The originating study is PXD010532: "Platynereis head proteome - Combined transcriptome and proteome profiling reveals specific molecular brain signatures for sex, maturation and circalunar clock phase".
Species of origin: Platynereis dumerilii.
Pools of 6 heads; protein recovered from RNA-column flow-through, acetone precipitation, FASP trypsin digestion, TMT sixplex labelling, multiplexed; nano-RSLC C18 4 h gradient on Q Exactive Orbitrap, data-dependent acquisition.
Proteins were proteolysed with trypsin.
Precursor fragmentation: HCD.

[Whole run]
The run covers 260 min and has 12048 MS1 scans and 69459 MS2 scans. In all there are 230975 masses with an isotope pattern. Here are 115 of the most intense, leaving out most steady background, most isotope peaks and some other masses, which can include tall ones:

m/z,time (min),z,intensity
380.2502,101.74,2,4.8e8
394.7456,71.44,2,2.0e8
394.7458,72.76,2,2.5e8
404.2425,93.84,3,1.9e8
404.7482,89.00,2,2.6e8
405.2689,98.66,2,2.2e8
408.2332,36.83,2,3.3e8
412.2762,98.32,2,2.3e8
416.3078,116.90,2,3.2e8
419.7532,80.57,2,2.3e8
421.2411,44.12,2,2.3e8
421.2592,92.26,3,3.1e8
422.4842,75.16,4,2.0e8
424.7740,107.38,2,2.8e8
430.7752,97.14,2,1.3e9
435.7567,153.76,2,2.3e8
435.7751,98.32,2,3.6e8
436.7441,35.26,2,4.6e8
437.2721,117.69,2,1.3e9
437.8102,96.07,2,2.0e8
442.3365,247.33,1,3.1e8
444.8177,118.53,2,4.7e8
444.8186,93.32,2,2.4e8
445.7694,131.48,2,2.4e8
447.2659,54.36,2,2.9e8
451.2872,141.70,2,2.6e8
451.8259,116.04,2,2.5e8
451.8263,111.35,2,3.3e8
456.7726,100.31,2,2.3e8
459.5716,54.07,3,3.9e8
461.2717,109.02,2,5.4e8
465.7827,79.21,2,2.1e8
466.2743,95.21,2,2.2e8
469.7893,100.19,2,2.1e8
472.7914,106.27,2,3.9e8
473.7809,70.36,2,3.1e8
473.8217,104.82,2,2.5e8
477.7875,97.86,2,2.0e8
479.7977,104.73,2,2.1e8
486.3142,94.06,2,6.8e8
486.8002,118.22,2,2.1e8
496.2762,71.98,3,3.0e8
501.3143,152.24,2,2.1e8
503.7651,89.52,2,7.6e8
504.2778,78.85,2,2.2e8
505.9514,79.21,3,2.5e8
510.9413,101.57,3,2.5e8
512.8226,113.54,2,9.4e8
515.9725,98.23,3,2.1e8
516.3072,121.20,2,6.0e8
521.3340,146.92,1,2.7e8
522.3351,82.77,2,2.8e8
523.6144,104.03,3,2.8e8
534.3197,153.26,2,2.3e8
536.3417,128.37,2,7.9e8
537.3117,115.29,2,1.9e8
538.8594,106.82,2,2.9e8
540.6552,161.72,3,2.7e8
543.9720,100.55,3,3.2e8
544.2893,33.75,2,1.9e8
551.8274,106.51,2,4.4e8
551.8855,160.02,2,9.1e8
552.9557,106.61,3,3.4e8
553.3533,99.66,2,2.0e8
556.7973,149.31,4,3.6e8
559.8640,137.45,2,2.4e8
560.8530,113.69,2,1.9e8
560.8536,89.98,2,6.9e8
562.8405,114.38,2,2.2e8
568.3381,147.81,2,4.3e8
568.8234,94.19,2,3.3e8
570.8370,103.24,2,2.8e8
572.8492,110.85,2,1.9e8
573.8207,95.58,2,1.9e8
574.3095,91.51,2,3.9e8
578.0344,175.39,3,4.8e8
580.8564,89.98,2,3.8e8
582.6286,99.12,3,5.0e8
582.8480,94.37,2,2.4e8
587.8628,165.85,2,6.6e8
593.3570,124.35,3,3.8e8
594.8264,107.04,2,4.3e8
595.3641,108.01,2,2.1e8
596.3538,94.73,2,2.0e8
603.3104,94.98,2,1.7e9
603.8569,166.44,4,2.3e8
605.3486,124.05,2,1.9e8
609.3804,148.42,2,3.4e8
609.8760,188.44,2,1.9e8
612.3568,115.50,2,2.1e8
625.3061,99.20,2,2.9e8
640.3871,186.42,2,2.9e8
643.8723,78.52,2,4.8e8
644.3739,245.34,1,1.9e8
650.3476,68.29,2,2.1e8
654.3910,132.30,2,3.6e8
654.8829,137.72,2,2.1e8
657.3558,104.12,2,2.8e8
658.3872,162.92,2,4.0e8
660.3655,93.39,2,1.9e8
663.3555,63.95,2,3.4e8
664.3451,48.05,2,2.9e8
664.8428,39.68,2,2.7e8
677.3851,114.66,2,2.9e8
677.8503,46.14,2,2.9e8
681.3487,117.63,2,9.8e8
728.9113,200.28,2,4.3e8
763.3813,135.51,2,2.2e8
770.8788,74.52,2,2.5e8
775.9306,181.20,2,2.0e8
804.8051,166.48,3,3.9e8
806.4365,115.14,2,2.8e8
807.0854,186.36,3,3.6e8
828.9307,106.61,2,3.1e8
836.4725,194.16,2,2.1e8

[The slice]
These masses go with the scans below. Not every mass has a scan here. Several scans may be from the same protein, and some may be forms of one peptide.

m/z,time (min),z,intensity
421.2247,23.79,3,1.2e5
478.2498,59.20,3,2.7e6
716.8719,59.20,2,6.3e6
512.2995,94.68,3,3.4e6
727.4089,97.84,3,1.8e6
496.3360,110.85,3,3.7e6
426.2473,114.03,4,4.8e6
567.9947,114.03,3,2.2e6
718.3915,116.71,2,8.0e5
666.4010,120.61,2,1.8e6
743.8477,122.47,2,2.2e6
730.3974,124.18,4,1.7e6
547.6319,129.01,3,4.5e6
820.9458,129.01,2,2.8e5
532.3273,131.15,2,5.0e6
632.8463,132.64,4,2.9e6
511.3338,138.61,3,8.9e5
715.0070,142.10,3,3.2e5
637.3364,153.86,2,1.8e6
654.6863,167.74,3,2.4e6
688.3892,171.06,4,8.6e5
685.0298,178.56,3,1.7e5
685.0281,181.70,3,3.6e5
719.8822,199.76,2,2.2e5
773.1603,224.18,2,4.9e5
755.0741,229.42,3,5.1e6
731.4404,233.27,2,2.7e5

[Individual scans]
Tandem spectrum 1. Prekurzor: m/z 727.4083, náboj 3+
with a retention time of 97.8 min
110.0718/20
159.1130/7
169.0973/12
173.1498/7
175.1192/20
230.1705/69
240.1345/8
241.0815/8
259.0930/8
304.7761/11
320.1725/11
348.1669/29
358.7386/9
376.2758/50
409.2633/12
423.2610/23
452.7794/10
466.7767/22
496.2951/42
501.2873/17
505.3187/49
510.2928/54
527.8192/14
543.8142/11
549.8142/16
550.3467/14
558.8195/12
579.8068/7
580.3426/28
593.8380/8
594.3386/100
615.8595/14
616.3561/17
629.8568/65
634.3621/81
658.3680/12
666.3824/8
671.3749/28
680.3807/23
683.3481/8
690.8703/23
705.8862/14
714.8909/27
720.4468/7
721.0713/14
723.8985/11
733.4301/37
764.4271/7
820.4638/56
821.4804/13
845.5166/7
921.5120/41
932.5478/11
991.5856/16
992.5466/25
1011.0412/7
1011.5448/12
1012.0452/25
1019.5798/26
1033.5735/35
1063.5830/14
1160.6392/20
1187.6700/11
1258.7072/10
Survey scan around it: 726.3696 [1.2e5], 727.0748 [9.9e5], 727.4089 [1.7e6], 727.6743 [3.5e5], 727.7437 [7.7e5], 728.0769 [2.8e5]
Peak assignments: {"internal PA": 169.10, "intact tag": 230.17, "internal PAA": 240.13, "internal EE-H2O": 241.08, "internal EE": 259.09, "b2^2": 358.74, "y1": 376.28, "b3^2": 423.26, "b4^2": 466.78, "b5-H2O^2": 501.29, "y2": 505.32, "b5^2": 510.29, "b6-H2O^2": 549.81, "b6^2": 558.82, "b7^2": 594.34, "y3-H2O": 616.36, "b8^2": 629.86, "y3": 634.36, "b9-H2O^2": 671.37, "b9^2": 680.38, "b10-H2O^2": 714.89, "parent-H2O^3": 721.07, "b10^2": 723.90, "y4": 733.43, "b11-H2O^2": 764.43, "y5": 820.46, "b3": 845.52, "y6": 921.51, "b4": 932.55, "a5": 991.59, "y7": 992.55, "b5": 1019.58, "y8": 1063.58, "y9": 1160.64, "b7": 1187.67, "b8": 1258.71}
Hits:
1. [+229.1629]-K[+229.1629]EESSPAATSVEEK[+229.1629] isolated at M+1 [0.99]
Protein: L(2)gl (A0A2H5BF95, Platynereis dumerilii)

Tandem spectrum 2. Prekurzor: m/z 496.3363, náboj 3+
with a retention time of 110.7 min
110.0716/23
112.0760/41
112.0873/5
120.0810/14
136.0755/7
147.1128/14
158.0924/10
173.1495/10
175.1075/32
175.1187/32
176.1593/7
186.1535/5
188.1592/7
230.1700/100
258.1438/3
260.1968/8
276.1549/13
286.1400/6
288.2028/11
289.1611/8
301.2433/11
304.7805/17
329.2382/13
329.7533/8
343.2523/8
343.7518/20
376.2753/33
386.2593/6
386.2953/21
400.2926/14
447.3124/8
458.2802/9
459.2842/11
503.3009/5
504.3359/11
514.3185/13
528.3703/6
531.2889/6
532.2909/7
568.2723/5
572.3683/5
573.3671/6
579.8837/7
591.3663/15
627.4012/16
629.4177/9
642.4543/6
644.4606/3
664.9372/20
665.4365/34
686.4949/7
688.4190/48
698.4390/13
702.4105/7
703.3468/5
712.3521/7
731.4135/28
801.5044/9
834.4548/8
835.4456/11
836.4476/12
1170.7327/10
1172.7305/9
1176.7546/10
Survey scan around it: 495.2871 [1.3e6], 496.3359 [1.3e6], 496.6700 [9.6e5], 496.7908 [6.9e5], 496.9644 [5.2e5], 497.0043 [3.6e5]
Peak assignments: {"intact tag": 230.17, "a1": 301.24, "b1": 329.24, "b2^2": 343.75, "y1": 376.28, "b3^2": 400.29, "y2": 447.31, "y3": 504.34, "y7^2": 579.88, "y4": 591.37, "b2": 686.49, "y5": 688.42, "y6": 801.50}
Hits:
1. [+229.1629]-VK[+229.1629]LPSGAK[+229.1629] [0.99]
Protein: Large ribosomal subunit protein uL2 (Q2N1B2, Platynereis dumerilii)

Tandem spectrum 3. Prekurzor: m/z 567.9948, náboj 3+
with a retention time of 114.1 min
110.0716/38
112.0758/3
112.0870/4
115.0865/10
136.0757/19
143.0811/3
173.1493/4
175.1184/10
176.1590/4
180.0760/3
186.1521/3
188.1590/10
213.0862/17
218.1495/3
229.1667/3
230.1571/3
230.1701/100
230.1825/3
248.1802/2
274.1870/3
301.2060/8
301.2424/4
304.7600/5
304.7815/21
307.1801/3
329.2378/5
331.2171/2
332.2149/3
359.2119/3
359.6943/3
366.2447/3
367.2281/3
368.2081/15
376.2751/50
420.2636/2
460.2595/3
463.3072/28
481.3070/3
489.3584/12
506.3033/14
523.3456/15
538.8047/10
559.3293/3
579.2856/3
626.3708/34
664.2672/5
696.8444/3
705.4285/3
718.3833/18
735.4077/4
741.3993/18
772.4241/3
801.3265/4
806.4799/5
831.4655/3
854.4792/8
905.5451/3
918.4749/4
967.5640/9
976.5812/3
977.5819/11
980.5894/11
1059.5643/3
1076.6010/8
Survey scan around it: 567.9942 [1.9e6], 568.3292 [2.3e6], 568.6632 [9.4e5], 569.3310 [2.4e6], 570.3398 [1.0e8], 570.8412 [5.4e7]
Peak assignments: {"imm(H)": 110.07, "imm(R-NH3)": 112.09, "imm(Y)": 136.08, "internal PD": 213.09, "intact tag": 230.17, "b4-NH3^2": 359.69, "b1": 367.23, "b4^2": 368.21, "y1": 376.28, "y2": 463.31, "b2-NH3": 506.30, "b7^2": 538.80, "y3": 626.37, "b4-NH3": 718.38, "b4": 735.41, "y4": 741.40, "b5-NH3": 831.47, "y5": 854.48, "y6": 967.56, "b7": 1076.60}
Hits:
1. [+229.1629]-HRPDLLDYSK[+229.1629] [0.99]
Protein: Calponin-homology (CH) domain-containing protein (A4VB07, Platynereis dumerilii)

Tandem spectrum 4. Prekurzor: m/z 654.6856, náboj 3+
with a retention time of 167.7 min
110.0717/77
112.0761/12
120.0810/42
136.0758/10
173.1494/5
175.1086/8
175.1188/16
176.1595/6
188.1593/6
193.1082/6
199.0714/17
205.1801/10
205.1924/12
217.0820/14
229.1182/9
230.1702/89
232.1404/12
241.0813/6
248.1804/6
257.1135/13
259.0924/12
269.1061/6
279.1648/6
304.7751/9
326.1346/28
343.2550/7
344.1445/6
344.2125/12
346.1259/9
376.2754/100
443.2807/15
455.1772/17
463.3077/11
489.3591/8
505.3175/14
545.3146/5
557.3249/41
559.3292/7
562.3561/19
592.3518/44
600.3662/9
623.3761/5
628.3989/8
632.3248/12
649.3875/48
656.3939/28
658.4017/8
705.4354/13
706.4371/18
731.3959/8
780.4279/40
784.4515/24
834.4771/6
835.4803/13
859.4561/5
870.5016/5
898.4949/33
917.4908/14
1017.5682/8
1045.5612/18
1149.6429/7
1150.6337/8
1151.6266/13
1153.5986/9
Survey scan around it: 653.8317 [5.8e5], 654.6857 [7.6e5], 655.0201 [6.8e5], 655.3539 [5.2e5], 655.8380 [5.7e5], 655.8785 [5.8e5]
Peak assignments: {"imm(H)": 110.07, "imm(F)": 120.08, "intact tag": 230.17, "internal HM": 269.11, "b1": 344.21, "y1": 376.28, "b2": 443.28, "b3": 557.32, "y2": 562.36, "a4": 628.40, "y3": 649.39, "b4": 656.39, "y4": 780.43, "b5": 784.45, "a6": 870.50, "b6": 898.49, "y5": 917.49, "a7": 1017.57, "b7": 1045.56}
Hits:
1. [+229.1629]-NVNVQNFHMSWK[+229.1629] [0.99]
Protein: Calponin-homology (CH) domain-containing protein (A4VB07, Platynereis dumerilii)

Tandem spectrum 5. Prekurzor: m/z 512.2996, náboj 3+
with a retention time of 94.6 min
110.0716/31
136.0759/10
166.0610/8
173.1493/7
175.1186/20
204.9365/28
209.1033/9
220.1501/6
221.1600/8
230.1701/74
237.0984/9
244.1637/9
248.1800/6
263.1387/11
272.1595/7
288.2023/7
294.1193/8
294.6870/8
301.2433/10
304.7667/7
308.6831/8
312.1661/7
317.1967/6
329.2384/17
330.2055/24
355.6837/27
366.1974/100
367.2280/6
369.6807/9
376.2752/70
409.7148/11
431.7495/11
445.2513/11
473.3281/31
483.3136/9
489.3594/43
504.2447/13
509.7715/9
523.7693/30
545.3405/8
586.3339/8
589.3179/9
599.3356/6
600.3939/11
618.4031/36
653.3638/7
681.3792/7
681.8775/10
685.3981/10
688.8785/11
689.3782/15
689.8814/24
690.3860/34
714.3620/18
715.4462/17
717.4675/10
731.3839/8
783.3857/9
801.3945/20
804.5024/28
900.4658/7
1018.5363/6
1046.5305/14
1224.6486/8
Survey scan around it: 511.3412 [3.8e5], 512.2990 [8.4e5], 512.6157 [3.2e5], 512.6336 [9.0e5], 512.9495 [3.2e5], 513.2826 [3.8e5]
Peak assignments: {"b2-H2O^2": 220.15, "intact tag": 230.17, "b4^2": 366.20, "y1": 376.28, "b5^2": 409.71, "y2": 489.36, "b7^2": 523.77, "y3-H2O": 600.39, "y3": 618.40, "b4-NH3": 714.36, "y4": 717.47, "b4": 731.38, "b5-NH3": 801.39, "y5": 804.50, "b6-NH3": 900.47, "a7": 1018.54, "b7": 1046.53}
Hits:
1. [+229.1629]-RANC[+57.0215]SVEIK[+229.1629] [0.98]
Protein: L(2)gl (A0A2H5BF95, Platynereis dumerilii)

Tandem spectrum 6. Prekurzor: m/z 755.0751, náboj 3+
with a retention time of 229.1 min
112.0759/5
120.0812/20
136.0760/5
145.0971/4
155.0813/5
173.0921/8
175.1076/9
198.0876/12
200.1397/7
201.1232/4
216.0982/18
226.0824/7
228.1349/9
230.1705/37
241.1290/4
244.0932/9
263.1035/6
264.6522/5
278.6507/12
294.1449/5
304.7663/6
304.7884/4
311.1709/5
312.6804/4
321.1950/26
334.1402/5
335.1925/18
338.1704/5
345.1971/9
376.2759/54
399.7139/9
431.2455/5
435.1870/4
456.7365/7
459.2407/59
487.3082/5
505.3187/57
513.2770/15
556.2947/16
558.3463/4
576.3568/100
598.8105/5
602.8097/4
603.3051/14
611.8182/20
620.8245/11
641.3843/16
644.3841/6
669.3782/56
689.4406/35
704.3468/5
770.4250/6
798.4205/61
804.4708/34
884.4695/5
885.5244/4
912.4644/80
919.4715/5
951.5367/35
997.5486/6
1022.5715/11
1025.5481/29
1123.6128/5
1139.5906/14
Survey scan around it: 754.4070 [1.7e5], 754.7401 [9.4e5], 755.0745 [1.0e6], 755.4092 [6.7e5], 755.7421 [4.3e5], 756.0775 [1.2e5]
Peak assignments: {"imm(F)": 120.08, "internal TA-CO": 145.10, "internal TA-H2O": 155.08, "internal TA": 173.09, "internal NT-H2O": 198.09, "internal NL-CO": 200.14, "internal NT": 216.10, "internal EN-H2O": 226.08, "internal NL": 228.13, "intact tag": 230.17, "internal EN": 244.09, "internal FD": 263.10, "internal AFD": 334.14, "b1": 345.20, "y1": 376.28, "a2": 431.25, "internal TAFD": 435.19, "b2": 459.24, "y2-H2O": 487.31, "y2": 505.32, "b3": 556.29, "y3-H2O": 558.35, "y3": 576.36, "a4": 641.38, "b4": 669.38, "y4": 689.44, "a5": 770.43, "b5": 798.42, "y5": 804.47, "a6": 884.47, "b6": 912.46, "y6": 951.54, "a7": 997.55, "y7": 1022.57, "b7": 1025.55, "y8": 1123.61, "b8": 1139.59}
Hits:
1. [+229.1629]-DNPIENLNTAFDIAEK[+229.1629] isolated at M+1 [0.99]
Protein: Calponin-homology (CH) domain-containing protein (A4VB07, Platynereis dumerilii)

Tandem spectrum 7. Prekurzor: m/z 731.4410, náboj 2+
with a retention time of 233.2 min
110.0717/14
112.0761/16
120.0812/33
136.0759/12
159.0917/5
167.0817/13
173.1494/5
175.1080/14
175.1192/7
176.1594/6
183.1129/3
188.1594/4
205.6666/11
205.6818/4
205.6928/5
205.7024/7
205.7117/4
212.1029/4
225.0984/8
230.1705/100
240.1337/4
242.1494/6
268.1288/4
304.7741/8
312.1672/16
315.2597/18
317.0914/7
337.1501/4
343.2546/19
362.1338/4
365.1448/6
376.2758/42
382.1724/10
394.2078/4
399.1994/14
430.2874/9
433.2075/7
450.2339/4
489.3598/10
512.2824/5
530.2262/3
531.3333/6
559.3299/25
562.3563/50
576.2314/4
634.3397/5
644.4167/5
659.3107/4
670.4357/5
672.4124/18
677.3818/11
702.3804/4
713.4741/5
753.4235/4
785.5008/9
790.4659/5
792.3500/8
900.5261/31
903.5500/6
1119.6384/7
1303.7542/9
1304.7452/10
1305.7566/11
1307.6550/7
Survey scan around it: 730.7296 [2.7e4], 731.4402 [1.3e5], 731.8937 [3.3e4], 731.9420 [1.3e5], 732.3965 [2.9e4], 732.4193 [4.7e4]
Peak assignments: {"imm(W)": 159.09, "intact tag": 230.17, "a1": 315.26, "b1": 343.25, "y1": 376.28, "b2": 430.29, "a3": 531.33, "b3": 559.33, "y2": 562.36, "a4": 644.42, "b4": 672.41, "y3": 677.38, "b5": 785.50, "y4": 790.47, "b6": 900.53, "y5": 903.55}
Hits:
1. [+229.1629]-LSELLDWK[+229.1629] [0.99]
Protein: Glycogen [starch] synthase (A0A6B9MHP7, Platynereis dumerilii)

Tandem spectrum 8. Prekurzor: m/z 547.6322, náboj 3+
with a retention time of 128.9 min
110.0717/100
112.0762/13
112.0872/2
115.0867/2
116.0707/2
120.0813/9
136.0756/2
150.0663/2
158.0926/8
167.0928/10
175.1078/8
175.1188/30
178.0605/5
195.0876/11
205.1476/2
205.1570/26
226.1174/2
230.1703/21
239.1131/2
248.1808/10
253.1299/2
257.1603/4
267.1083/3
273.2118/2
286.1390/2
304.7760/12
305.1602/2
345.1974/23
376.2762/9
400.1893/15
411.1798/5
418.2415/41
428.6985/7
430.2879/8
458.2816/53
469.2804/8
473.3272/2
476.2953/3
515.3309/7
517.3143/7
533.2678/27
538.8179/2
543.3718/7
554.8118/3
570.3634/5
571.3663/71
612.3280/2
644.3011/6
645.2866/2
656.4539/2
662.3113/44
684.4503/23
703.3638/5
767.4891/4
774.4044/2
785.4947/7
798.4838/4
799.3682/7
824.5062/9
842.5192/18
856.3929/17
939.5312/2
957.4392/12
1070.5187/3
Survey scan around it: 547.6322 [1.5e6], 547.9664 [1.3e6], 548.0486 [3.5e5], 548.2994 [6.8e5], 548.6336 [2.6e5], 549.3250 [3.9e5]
Peak assignments: {"imm(H)": 110.07, "imm(R-NH3)": 112.09, "y1-NH3": 158.09, "internal GH-CO": 167.09, "y1": 175.12, "internal GH": 195.09, "intact tag": 230.17, "internal HE-CO": 239.11, "y2-NH3": 257.16, "internal HE": 267.11, "b1": 345.20, "y7^2": 400.19, "y4": 418.24, "y8^2": 428.70, "a2": 430.29, "b2": 458.28, "y5": 533.27, "a3": 543.37, "b8^2": 554.81, "b3": 571.37, "b9^2": 612.33, "y6-H2O": 644.30, "y6-NH3": 645.29, "a4": 656.45, "y6": 662.31, "b4": 684.45, "b5-H2O": 767.49, "b5": 785.49, "y7": 799.37, "b6-H2O": 824.51, "b6": 842.52, "y8": 856.39, "y9": 957.44, "y10": 1070.52}
Hits:
1. [+229.1629]-DLLLTGHEDGSVR [0.99]
Protein: L(2)gl (A0A2H5BF95, Platynereis dumerilii)

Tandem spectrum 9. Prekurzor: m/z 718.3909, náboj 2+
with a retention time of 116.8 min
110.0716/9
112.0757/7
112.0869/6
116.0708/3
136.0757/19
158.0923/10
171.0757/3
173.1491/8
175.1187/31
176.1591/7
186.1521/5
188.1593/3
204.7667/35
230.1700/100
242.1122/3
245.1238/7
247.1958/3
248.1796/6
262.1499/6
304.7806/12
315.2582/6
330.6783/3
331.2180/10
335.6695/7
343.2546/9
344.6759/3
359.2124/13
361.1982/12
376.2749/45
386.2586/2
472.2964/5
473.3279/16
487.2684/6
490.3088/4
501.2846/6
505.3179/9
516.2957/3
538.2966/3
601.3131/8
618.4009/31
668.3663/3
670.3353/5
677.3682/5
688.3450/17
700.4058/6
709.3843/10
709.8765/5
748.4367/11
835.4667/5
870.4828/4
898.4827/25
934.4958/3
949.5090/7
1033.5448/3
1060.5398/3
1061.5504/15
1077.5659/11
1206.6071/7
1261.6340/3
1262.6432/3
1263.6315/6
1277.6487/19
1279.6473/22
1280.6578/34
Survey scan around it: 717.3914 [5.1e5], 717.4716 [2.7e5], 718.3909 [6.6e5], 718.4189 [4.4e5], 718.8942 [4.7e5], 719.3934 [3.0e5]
Peak assignments: {"imm(R-NH3)": 112.09, "imm(Y)": 136.08, "y1-NH3": 158.09, "y1": 175.12, "intact tag": 230.17, "y2-NH3": 245.12, "y2": 262.15, "a1": 331.22, "b1": 359.21, "b2": 487.27, "y4": 538.30, "b3": 601.31, "b4-H2O": 670.34, "b4": 688.35, "parent-H2O^2": 709.38, "parent-NH3^2": 709.88, "y6": 748.44, "y7": 835.47, "a6": 870.48, "b6": 898.48, "y8": 949.51, "a7": 1033.54, "y9-NH3": 1060.54, "b7": 1061.55, "y9": 1077.57}
Hits:
1. [+229.1629]-EQNSPIYISR [0.99]
Protein: Protein lin-7 homolog (A0A2H5BFC9, Platynereis dumerilii)

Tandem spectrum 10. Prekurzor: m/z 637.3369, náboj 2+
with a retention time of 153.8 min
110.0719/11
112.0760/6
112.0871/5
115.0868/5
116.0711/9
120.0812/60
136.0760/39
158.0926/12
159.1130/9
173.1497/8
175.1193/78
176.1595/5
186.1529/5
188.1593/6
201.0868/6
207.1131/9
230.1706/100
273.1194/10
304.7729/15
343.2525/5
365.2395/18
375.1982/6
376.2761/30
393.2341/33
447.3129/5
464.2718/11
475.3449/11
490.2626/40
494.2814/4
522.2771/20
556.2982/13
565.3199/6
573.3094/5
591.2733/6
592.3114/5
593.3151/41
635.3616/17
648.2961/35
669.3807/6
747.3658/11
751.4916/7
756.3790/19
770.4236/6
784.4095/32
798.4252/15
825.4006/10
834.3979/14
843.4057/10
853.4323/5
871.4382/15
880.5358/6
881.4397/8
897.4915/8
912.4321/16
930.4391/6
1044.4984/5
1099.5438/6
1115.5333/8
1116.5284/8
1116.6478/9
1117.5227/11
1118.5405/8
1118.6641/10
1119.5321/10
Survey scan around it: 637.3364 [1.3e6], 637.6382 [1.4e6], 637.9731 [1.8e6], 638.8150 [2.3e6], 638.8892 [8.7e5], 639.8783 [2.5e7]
Peak assignments: {"imm(R-NH3)": 112.09, "imm(Y)": 136.08, "y1-NH3": 158.09, "y1": 175.12, "intact tag": 230.17, "y2-NH3": 273.12, "a1": 365.24, "b1": 393.23, "y4": 490.26, "b2": 556.30, "b3": 669.38, "b4": 784.41, "b5-H2O": 853.43, "b5": 871.44, "y7": 881.44, "b7": 1099.54}
Hits:
1. [+229.1629]-YYLDSIDR [0.98]
Protein: Guanine nucleotide-binding protein subunit alpha (gq, L7S051, Platynereis dumerilii)

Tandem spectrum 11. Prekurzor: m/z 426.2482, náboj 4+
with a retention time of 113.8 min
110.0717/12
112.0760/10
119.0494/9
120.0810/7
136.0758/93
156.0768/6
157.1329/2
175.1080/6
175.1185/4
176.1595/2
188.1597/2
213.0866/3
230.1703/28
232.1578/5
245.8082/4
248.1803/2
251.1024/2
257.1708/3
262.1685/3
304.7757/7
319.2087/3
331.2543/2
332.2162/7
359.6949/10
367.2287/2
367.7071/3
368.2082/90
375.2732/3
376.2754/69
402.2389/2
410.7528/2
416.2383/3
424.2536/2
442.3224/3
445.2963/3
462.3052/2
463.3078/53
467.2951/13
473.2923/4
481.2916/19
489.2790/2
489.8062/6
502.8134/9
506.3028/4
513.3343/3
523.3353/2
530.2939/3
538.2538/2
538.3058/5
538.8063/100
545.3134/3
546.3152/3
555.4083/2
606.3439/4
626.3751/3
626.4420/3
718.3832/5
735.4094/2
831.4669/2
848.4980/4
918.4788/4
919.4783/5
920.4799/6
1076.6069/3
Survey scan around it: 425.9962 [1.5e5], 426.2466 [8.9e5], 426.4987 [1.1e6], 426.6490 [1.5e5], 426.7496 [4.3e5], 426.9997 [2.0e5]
Same neutral mass as scan 3, in a different charge state and at about the same time. Recurring here: scan 3's b1, b4, b4^2, b7, b7^2, y1, y2 and y3.
Peak assignments: {"imm(H)": 110.07, "imm(Y)": 136.08, "internal PD": 213.09, "intact tag": 230.17, "y2^2": 232.16, "b4^3": 245.81, "internal YS": 251.10, "b2^2": 262.17, "b4-NH3^2": 359.69, "b1": 367.23, "b4^2": 368.21, "y1": 376.28, "b5-NH3^2": 416.24, "y2-H2O": 445.30, "y2": 463.31, "b6^2": 481.29, "b2-NH3": 506.30, "b2": 523.34, "b7-NH3^2": 530.29, "b7^2": 538.81, "y3": 626.38, "b4-NH3": 718.38, "b4": 735.41, "b5-NH3": 831.47, "b5": 848.50, "b7": 1076.61}
Hits:
1. [+229.1629]-HRPDLLDYSK[+229.1629] [0.99]
Protein: Calponin-homology (CH) domain-containing protein (A4VB07, Platynereis dumerilii)

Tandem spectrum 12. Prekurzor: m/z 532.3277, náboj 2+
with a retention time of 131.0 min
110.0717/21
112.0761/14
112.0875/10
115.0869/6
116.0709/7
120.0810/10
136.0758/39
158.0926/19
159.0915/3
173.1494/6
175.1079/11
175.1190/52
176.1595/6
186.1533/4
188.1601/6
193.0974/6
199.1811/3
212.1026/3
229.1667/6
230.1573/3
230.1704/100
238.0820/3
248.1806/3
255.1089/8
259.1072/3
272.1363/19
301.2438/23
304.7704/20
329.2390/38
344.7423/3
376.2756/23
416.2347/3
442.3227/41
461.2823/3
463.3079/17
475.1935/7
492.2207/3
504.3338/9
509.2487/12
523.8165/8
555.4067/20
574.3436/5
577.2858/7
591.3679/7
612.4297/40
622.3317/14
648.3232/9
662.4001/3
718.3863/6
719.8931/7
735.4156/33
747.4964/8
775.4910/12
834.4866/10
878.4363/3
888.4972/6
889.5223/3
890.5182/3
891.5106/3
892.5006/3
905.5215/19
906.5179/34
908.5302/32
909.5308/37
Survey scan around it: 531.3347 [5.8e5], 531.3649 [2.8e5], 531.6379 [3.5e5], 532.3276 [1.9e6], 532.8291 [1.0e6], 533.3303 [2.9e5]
Peak assignments: {"imm(R-NH3)": 112.09, "imm(Y)": 136.08, "y1-NH3": 158.09, "y1": 175.12, "intact tag": 230.17, "y2-NH3": 272.14, "a1": 301.24, "b1": 329.24, "b2": 442.32, "y4-NH3": 492.22, "y4": 509.25, "parent-NH3^2": 523.82, "b3": 555.41, "b4": 612.43, "y5": 622.33, "y6-NH3": 718.39, "y6": 735.42, "a5": 747.50, "b5": 775.49}
Hits:
1. [+229.1629]-VLIGYNR [0.98]
Protein: L(2)gl (A0A2H5BF95, Platynereis dumerilii)

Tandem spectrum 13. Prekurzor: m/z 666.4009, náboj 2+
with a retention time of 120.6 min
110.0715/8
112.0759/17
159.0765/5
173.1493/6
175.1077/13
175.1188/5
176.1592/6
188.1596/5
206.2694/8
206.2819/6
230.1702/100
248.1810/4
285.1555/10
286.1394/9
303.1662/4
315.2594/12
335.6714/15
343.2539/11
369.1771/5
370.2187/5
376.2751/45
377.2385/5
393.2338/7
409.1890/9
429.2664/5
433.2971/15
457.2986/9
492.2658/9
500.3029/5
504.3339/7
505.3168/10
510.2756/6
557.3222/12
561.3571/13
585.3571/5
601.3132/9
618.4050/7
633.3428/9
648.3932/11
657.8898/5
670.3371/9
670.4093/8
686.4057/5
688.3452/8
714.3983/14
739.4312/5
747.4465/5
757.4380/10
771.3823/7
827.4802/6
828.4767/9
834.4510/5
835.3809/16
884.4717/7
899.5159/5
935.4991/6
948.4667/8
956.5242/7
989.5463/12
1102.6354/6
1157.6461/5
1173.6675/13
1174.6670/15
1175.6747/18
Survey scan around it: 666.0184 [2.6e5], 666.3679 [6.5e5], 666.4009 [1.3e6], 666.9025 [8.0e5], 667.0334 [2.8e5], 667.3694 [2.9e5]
Peak assignments: {"intact tag": 230.17, "a1": 315.26, "b1": 343.25, "y1": 376.28, "b2": 457.30, "y2": 505.32, "b3": 585.36, "y3": 618.41, "parent-NH3^2": 657.89, "a4": 686.41, "b4": 714.40, "y4": 747.45, "b5": 827.48, "b6": 956.52, "y6": 989.55}
Hits:
1. [+229.1629]-INQEIEK[+229.1629] [0.98]
Protein: Guanine nucleotide-binding protein subunit alpha (gq, L7S051, Platynereis dumerilii)

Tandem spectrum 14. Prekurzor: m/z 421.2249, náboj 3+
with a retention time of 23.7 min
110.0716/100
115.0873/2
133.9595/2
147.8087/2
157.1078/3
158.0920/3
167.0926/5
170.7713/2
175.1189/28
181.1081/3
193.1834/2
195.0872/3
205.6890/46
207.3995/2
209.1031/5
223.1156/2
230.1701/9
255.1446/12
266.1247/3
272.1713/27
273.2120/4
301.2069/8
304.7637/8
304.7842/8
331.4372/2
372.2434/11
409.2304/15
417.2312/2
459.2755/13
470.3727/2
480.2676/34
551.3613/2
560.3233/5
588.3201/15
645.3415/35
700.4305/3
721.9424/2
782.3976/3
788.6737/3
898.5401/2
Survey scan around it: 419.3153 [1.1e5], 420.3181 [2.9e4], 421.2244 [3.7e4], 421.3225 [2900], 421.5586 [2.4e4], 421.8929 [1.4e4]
Peak assignments: {"imm(H)": 110.07, "y1-H2O": 157.11, "y1-NH3": 158.09, "internal GH-CO": 167.09, "y1": 175.12, "internal HA-CO": 181.11, "internal GH": 195.09, "internal HA": 209.10, "intact tag": 230.17, "y2-NH3": 255.14, "internal GHA": 266.12, "y2": 272.17, "a1": 273.21, "b1": 301.21, "b2": 372.24, "y3": 409.23, "b3": 459.28, "y4": 480.27, "a4": 560.32, "b4": 588.32, "b5": 645.34, "b6": 782.40}
Hits:
1. [+229.1629]-AASEGHAHPR [0.99]
Protein: Protein lin-7 homolog (A0A2H5BFC9, Platynereis dumerilii)

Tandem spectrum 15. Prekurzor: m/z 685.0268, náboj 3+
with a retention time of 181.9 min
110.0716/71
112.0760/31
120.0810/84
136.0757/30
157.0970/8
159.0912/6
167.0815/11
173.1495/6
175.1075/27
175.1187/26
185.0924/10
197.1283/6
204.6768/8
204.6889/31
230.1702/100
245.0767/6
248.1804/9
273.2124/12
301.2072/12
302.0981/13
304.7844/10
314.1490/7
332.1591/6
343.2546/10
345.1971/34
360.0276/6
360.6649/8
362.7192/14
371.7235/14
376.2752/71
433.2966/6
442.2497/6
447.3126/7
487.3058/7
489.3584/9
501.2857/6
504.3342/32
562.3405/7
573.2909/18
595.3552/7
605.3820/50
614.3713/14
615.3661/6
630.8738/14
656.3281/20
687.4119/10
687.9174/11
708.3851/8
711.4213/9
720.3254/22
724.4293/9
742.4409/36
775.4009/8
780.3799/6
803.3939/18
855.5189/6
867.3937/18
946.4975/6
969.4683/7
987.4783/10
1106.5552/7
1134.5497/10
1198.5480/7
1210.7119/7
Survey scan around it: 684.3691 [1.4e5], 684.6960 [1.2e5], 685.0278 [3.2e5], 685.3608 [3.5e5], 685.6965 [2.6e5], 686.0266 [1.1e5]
Peak assignments: no assignments
Hits: unidentified

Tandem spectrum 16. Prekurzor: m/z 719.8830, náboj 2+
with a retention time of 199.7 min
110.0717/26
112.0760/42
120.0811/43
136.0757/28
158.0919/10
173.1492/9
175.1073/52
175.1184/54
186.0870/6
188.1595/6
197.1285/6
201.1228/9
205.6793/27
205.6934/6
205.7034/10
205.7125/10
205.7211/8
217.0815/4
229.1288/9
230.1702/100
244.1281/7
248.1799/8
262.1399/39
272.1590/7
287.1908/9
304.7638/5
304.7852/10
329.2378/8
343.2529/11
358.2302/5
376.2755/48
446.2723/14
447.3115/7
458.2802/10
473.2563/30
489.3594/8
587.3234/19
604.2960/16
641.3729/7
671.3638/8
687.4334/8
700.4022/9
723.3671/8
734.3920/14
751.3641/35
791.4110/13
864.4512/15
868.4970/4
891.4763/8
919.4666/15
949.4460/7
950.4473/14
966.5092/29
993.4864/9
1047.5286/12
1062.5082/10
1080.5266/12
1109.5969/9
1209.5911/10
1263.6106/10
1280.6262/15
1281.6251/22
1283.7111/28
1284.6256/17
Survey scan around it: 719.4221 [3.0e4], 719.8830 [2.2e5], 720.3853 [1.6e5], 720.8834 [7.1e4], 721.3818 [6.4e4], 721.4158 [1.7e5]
Peak assignments: {"imm(F)": 120.08, "y1-NH3": 158.09, "y1": 175.12, "y2-NH3": 229.13, "intact tag": 230.17, "internal SLA": 272.16, "b1": 287.19, "b2": 358.23, "y4": 446.27, "b3": 473.26, "b4": 604.30, "y6-NH3": 671.36, "a5": 723.37, "b5": 751.36, "b6": 864.45, "y8": 966.51, "b7": 993.49, "b8-H2O": 1062.51, "b8": 1080.53}
Hits:
1. [+229.1629]-GADMFIESLAR [0.99]
Protein: Glycogen [starch] synthase (A0A6B9MHP7, Platynereis dumerilii)

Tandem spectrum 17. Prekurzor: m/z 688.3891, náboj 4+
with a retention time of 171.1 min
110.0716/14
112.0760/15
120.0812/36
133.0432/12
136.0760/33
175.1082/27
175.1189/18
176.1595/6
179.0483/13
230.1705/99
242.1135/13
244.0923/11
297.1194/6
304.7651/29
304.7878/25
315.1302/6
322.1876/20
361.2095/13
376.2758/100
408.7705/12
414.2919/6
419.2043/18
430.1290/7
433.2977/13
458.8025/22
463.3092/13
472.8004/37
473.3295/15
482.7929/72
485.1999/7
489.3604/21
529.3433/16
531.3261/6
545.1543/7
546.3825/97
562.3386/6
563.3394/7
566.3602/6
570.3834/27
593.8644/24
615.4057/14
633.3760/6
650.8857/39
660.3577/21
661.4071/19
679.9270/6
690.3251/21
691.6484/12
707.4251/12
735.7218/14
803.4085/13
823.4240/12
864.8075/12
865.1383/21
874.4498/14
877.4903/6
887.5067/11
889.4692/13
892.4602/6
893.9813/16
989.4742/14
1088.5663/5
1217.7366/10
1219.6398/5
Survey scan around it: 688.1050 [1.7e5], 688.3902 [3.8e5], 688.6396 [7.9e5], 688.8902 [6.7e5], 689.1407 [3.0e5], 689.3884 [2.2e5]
Peak assignments: {"imm(F)": 120.08, "intact tag": 230.17, "internal EN": 244.09, "y1": 376.28, "b4^2": 408.77, "internal DFR": 419.20, "b5^2": 472.80, "y6^2": 482.79, "y2": 489.36, "b6^2": 529.34, "y3": 546.38, "b7^2": 593.86, "b8^2": 650.89, "y4": 661.41, "b9^2": 707.43, "b15^3": 735.72, "b12^2": 893.98}
Hits:
1. [+229.1629]-K[+229.1629]AGTQIENIEEDFRN[+0.9840]GLK[+229.1629] [0.99]
Protein: Calponin-homology (CH) domain-containing protein (A4VB07, Platynereis dumerilii)

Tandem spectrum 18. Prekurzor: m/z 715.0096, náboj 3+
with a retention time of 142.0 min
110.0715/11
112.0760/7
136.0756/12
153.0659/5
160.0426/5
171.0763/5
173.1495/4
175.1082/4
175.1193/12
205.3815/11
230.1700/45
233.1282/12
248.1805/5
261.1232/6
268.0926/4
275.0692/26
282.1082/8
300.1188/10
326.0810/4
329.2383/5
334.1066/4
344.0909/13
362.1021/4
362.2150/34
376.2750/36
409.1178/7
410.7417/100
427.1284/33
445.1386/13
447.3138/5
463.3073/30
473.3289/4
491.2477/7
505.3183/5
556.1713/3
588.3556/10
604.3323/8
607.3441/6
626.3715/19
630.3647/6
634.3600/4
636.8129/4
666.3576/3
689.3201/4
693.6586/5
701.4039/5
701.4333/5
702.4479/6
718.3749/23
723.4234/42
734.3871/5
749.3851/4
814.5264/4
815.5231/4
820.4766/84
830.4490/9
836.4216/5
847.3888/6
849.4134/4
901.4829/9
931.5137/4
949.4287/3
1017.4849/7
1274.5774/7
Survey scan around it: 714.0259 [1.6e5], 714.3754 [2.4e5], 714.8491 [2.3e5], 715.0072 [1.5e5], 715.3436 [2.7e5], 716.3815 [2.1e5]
Peak assignments: {"y1": 175.12, "intact tag": 230.17, "b2": 491.25, "b3": 604.33, "y7-CH4SO": 689.32, "b4": 718.37, "y9-CH4SO": 847.39, "b7": 1017.48}
Hits:
1. [+229.1629]-C[+57.0215]TLNPSDLTGTGESAM[+15.9949]SR isolated at M+1 [0.30]
Protein: L(2)gl (A0A2H5BF95, Platynereis dumerilii), if the peptide is right

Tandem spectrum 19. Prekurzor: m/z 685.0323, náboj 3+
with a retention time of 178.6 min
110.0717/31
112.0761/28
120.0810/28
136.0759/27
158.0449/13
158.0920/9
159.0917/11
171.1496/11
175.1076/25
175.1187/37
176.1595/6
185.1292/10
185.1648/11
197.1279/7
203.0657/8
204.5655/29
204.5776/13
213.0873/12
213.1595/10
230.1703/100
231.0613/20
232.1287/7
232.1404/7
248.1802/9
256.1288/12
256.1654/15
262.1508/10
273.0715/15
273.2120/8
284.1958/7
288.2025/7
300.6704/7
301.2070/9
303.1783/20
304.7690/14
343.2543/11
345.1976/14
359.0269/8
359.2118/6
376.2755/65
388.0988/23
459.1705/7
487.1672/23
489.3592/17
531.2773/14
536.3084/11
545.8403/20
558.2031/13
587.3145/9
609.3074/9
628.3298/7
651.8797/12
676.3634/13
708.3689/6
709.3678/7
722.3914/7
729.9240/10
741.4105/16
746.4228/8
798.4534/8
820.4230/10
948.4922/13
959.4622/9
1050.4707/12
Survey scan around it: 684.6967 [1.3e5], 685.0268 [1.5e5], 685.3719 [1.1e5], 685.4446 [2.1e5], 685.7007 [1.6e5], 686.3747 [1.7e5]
Peak assignments: {"y1-NH3": 158.09, "imm(W)": 159.09, "y1": 175.12, "intact tag": 230.17, "y2": 262.15, "b1": 345.20, "b2": 531.28, "y5": 587.31, "b3": 628.33, "b4": 741.41}
Hits:
1. [+229.1629]-DWPITGGNANIPPVESR isolated at M+1 [0.80]
Protein: L(2)gl (A0A2H5BF95, Platynereis dumerilii), if the peptide is right

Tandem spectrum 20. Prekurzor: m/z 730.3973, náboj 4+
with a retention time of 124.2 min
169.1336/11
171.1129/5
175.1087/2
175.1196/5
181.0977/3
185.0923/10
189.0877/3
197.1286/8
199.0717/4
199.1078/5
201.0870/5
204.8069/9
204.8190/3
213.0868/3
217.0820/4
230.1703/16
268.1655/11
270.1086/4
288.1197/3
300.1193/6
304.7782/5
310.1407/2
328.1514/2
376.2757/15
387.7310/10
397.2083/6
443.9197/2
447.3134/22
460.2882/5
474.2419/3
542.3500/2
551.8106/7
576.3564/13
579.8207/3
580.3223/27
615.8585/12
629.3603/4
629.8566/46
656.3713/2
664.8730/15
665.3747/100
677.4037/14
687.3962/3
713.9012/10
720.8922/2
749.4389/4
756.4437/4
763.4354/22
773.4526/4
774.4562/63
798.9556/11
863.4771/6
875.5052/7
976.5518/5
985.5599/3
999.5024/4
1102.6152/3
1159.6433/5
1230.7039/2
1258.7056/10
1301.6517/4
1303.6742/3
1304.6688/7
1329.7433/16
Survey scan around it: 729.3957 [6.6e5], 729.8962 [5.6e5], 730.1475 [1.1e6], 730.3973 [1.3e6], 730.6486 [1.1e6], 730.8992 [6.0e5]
Peak assignments: {"internal PV-CO": 169.13, "internal VA": 171.11, "internal TP-H2O": 181.10, "internal ES-CO": 189.09, "internal PV": 197.13, "internal ES-H2O": 199.07, "internal TP": 199.11, "internal AE": 201.09, "internal ES": 217.08, "intact tag": 230.17, "internal VAP": 268.17, "internal AES-H2O": 270.11, "internal AES": 288.12, "internal PTE-H2O": 310.14, "internal PTE": 328.15, "y1": 376.28, "y5^2": 387.73, "internal PVAE": 397.21, "y2": 447.31, "b6^2": 551.81, "y3": 576.36, "b7^2": 580.32, "b8^2": 629.86, "b9-H2O^2": 656.37, "b9^2": 665.37, "y4": 677.40, "b10^2": 713.90, "y5-H2O": 756.44, "b11^2": 763.44, "y5": 774.46, "b12^2": 798.96, "b13^2": 863.48, "y6": 875.51, "y7": 976.55, "b6": 1102.62, "b7": 1159.64, "a8": 1230.70, "b8": 1258.71, "b9": 1329.74}
Hits:
1. [+229.1629]-K[+229.1629]EEGAEGVAPVAESETTPTEAK[+229.1629] isolated at M+1 [0.99]
Protein: L(2)gl (A0A2H5BF95, Platynereis dumerilii)

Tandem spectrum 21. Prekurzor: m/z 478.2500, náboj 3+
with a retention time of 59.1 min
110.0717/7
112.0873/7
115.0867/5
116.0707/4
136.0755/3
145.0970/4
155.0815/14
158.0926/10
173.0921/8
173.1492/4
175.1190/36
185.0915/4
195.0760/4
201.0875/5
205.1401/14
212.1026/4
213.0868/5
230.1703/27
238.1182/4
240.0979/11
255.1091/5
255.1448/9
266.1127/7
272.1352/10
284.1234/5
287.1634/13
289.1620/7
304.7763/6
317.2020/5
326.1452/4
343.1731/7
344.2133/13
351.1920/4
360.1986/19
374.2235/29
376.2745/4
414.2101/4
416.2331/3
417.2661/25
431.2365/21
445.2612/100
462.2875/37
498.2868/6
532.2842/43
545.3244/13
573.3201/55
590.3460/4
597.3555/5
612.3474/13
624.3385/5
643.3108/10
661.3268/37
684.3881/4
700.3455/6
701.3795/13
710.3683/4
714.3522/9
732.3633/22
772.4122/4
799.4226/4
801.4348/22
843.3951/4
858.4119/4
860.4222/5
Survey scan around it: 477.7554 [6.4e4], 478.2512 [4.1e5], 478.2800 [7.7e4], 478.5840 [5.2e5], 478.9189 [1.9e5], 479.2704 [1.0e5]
Peak assignments: {"imm(R-NH3)": 112.09, "internal TA-CO": 145.10, "internal TA-H2O": 155.08, "y1-NH3": 158.09, "internal TA": 173.09, "y1": 175.12, "internal AE": 201.09, "intact tag": 230.17, "y2-NH3": 272.14, "y2": 289.16, "b1": 317.20, "y3-NH3": 343.17, "y3": 360.20, "b2": 374.22, "y4-NH3": 414.21, "a3": 417.27, "y4": 431.24, "b3": 445.26, "y5": 532.28, "a4": 545.32, "b4": 573.32, "y6-H2O": 643.31, "y6": 661.33, "b5": 701.38, "y7-H2O": 714.35, "y7": 732.36, "b6": 772.41, "y8-NH3": 843.40, "y8": 860.42}
Hits:
1. [+229.1629]-SGAQQAETAANR [0.99]
Protein: Calponin-homology (CH) domain-containing protein (A4VB07, Platynereis dumerilii)

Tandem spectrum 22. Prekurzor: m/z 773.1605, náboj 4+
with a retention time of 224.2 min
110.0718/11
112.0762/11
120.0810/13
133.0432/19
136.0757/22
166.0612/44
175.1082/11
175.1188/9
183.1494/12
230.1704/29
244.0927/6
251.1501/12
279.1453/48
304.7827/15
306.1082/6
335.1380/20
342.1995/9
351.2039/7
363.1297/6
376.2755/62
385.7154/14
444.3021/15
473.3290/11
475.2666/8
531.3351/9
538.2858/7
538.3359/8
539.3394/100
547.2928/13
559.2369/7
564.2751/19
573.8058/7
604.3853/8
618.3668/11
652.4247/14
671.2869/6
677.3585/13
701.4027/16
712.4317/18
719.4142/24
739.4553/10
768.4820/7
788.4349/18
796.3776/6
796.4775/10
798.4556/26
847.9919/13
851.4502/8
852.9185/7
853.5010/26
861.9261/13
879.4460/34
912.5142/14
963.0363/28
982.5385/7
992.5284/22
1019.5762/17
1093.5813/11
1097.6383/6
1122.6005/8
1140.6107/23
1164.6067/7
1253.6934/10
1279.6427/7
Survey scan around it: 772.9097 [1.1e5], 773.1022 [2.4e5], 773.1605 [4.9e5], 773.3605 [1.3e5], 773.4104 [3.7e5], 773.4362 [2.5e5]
Peak assignments: {"imm(C(cam))": 133.04, "imm(Y)": 136.08, "intact tag": 230.17, "internal EN": 244.09, "y1": 376.28, "b2": 444.30, "b3": 531.34, "y2": 539.34, "b4": 618.37, "y3": 652.42, "b5-H2O": 701.40, "b5": 719.41, "y4": 739.46, "y5": 796.48, "a6": 851.45, "y6": 853.50, "b6": 879.45, "y7": 982.54, "b7": 992.53, "b8": 1093.58, "y9-H2O": 1122.60, "y9": 1140.61, "b9": 1164.61, "y10": 1253.69, "b10": 1279.64}
Hits:
1. [+229.1629]-TISSTC[+57.0215]LTADSENLLIGTEGGSIYK[+229.1629] isolated at M+1 [0.99]
Protein: L(2)gl (A0A2H5BF95, Platynereis dumerilii)

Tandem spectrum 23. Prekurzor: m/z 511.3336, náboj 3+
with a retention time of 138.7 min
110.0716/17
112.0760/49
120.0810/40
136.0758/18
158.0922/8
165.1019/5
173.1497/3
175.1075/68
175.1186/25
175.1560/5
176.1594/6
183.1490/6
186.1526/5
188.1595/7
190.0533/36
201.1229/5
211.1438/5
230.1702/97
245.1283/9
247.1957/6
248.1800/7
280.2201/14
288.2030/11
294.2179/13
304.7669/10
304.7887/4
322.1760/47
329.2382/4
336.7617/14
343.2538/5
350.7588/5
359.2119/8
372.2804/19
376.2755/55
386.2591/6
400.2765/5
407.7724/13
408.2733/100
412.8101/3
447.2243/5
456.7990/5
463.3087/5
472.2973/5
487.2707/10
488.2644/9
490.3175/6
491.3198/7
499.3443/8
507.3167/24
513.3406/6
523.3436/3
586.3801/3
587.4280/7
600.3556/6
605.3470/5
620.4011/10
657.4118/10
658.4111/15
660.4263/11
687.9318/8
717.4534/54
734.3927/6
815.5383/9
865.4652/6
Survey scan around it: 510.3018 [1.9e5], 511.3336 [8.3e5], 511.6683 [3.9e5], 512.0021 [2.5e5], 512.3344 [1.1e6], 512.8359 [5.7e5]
Peak assignments: {"intact tag": 230.17, "b1": 343.25, "y1": 376.28, "b3^2": 408.27, "b4^2": 456.80, "y3": 620.40, "y4": 717.45, "b3": 815.54}
Hits:
1. [+229.1629]-IDK[+229.1629]PMLK[+229.1629] [0.60]
Protein: Large ribosomal subunit protein uL2 (Q2N1B2, Platynereis dumerilii), if the peptide is right

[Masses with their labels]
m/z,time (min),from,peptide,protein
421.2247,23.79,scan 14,[+229.1629]-AASEGHAHPR,Protein lin-7 homolog (A0A2H5BFC9)
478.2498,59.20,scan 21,[+229.1629]-SGAQQAETAANR,Calponin-homology (CH) domain-containing protein (A4VB07)
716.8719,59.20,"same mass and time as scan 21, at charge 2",[+229.1629]-SGAQQAETAANR,Calponin-homology (CH) domain-containing protein (A4VB07)
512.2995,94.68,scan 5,[+229.1629]-RANC[+57.0215]SVEIK[+229.1629],L(2)gl (A0A2H5BF95)
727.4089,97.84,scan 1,[+229.1629]-K[+229.1629]EESSPAATSVEEK[+229.1629] isolated at M+1,L(2)gl (A0A2H5BF95)
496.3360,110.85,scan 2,[+229.1629]-VK[+229.1629]LPSGAK[+229.1629],Large ribosomal subunit protein uL2 (Q2N1B2)
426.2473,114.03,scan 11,[+229.1629]-HRPDLLDYSK[+229.1629],Calponin-homology (CH) domain-containing protein (A4VB07)
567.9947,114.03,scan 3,[+229.1629]-HRPDLLDYSK[+229.1629],Calponin-homology (CH) domain-containing protein (A4VB07)
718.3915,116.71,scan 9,[+229.1629]-EQNSPIYISR,Protein lin-7 homolog (A0A2H5BFC9)
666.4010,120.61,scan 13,[+229.1629]-INQEIEK[+229.1629],Guanine nucleotide-binding protein subunit alpha (L7S051)
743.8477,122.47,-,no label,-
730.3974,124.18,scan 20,[+229.1629]-K[+229.1629]EEGAEGVAPVAESETTPTEAK[+229.1629] isolated at M+1,L(2)gl (A0A2H5BF95)
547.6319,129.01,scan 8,[+229.1629]-DLLLTGHEDGSVR,L(2)gl (A0A2H5BF95)
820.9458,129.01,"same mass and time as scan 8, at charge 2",[+229.1629]-DLLLTGHEDGSVR,L(2)gl (A0A2H5BF95)
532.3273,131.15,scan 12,[+229.1629]-VLIGYNR,L(2)gl (A0A2H5BF95)
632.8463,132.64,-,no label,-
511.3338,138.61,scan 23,[+229.1629]-IDK[+229.1629]PMLK[+229.1629] (uncertain),"Large ribosomal subunit protein uL2 (Q2N1B2), if the peptide is right"
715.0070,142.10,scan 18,[+229.1629]-C[+57.0215]TLNPSDLTGTGESAM[+15.9949]SR isolated at M+1 (only a guess),"L(2)gl (A0A2H5BF95), if the peptide is right"
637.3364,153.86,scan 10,[+229.1629]-YYLDSIDR,Guanine nucleotide-binding protein subunit alpha (L7S051)
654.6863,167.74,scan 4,[+229.1629]-NVNVQNFHMSWK[+229.1629],Calponin-homology (CH) domain-containing protein (A4VB07)
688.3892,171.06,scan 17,[+229.1629]-K[+229.1629]AGTQIENIEEDFRN[+0.9840]GLK[+229.1629],Calponin-homology (CH) domain-containing protein (A4VB07)
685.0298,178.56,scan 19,[+229.1629]-DWPITGGNANIPPVESR isolated at M+1 (uncertain),"L(2)gl (A0A2H5BF95), if the peptide is right"
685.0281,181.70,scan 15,no label,-
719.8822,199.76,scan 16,[+229.1629]-GADMFIESLAR,Glycogen [starch] synthase (A0A6B9MHP7)
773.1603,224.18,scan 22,[+229.1629]-TISSTC[+57.0215]LTADSENLLIGTEGGSIYK[+229.1629] isolated at M+1,L(2)gl (A0A2H5BF95)
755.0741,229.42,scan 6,[+229.1629]-DNPIENLNTAFDIAEK[+229.1629] isolated at M+1,Calponin-homology (CH) domain-containing protein (A4VB07)
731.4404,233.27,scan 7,[+229.1629]-LSELLDWK[+229.1629],Glycogen [starch] synthase (A0A6B9MHP7)

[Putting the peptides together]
- Scans 1, 5, 8, 12, 20 and 22: 6 peptides of L(2)gl (A0A2H5BF95, Platynereis dumerilii). These scans cover residues 131-155, 201-207, 449-461, 703-738 and 999-1007 of its 1242 residues. Scans 18 and 19 may belong here too.
- Scans 3, 4, 6, 11, 17 and 21: 5 peptides of Calponin-homology (CH) domain-containing protein (A4VB07, Platynereis dumerilii). These scans cover residues 30-47, 146-157, 169-178, 182-197 and 233-244 of its 260 residues.
- Scans 7 and 16: 2 peptides of Glycogen [starch] synthase (A0A6B9MHP7, Platynereis dumerilii). These scans cover residues 356-366 and 610-617 of its 697 residues.
- Scans 9 and 14: 2 peptides of Protein lin-7 homolog (A0A2H5BFC9, Platynereis dumerilii). These scans cover residues 83-92 and 112-121 of its 198 residues.
- Scans 10 and 13: 2 peptides of Guanine nucleotide-binding protein subunit alpha (gq, L7S051, Platynereis dumerilii). These scans cover residues 15-21 and 153-160 of its 353 residues.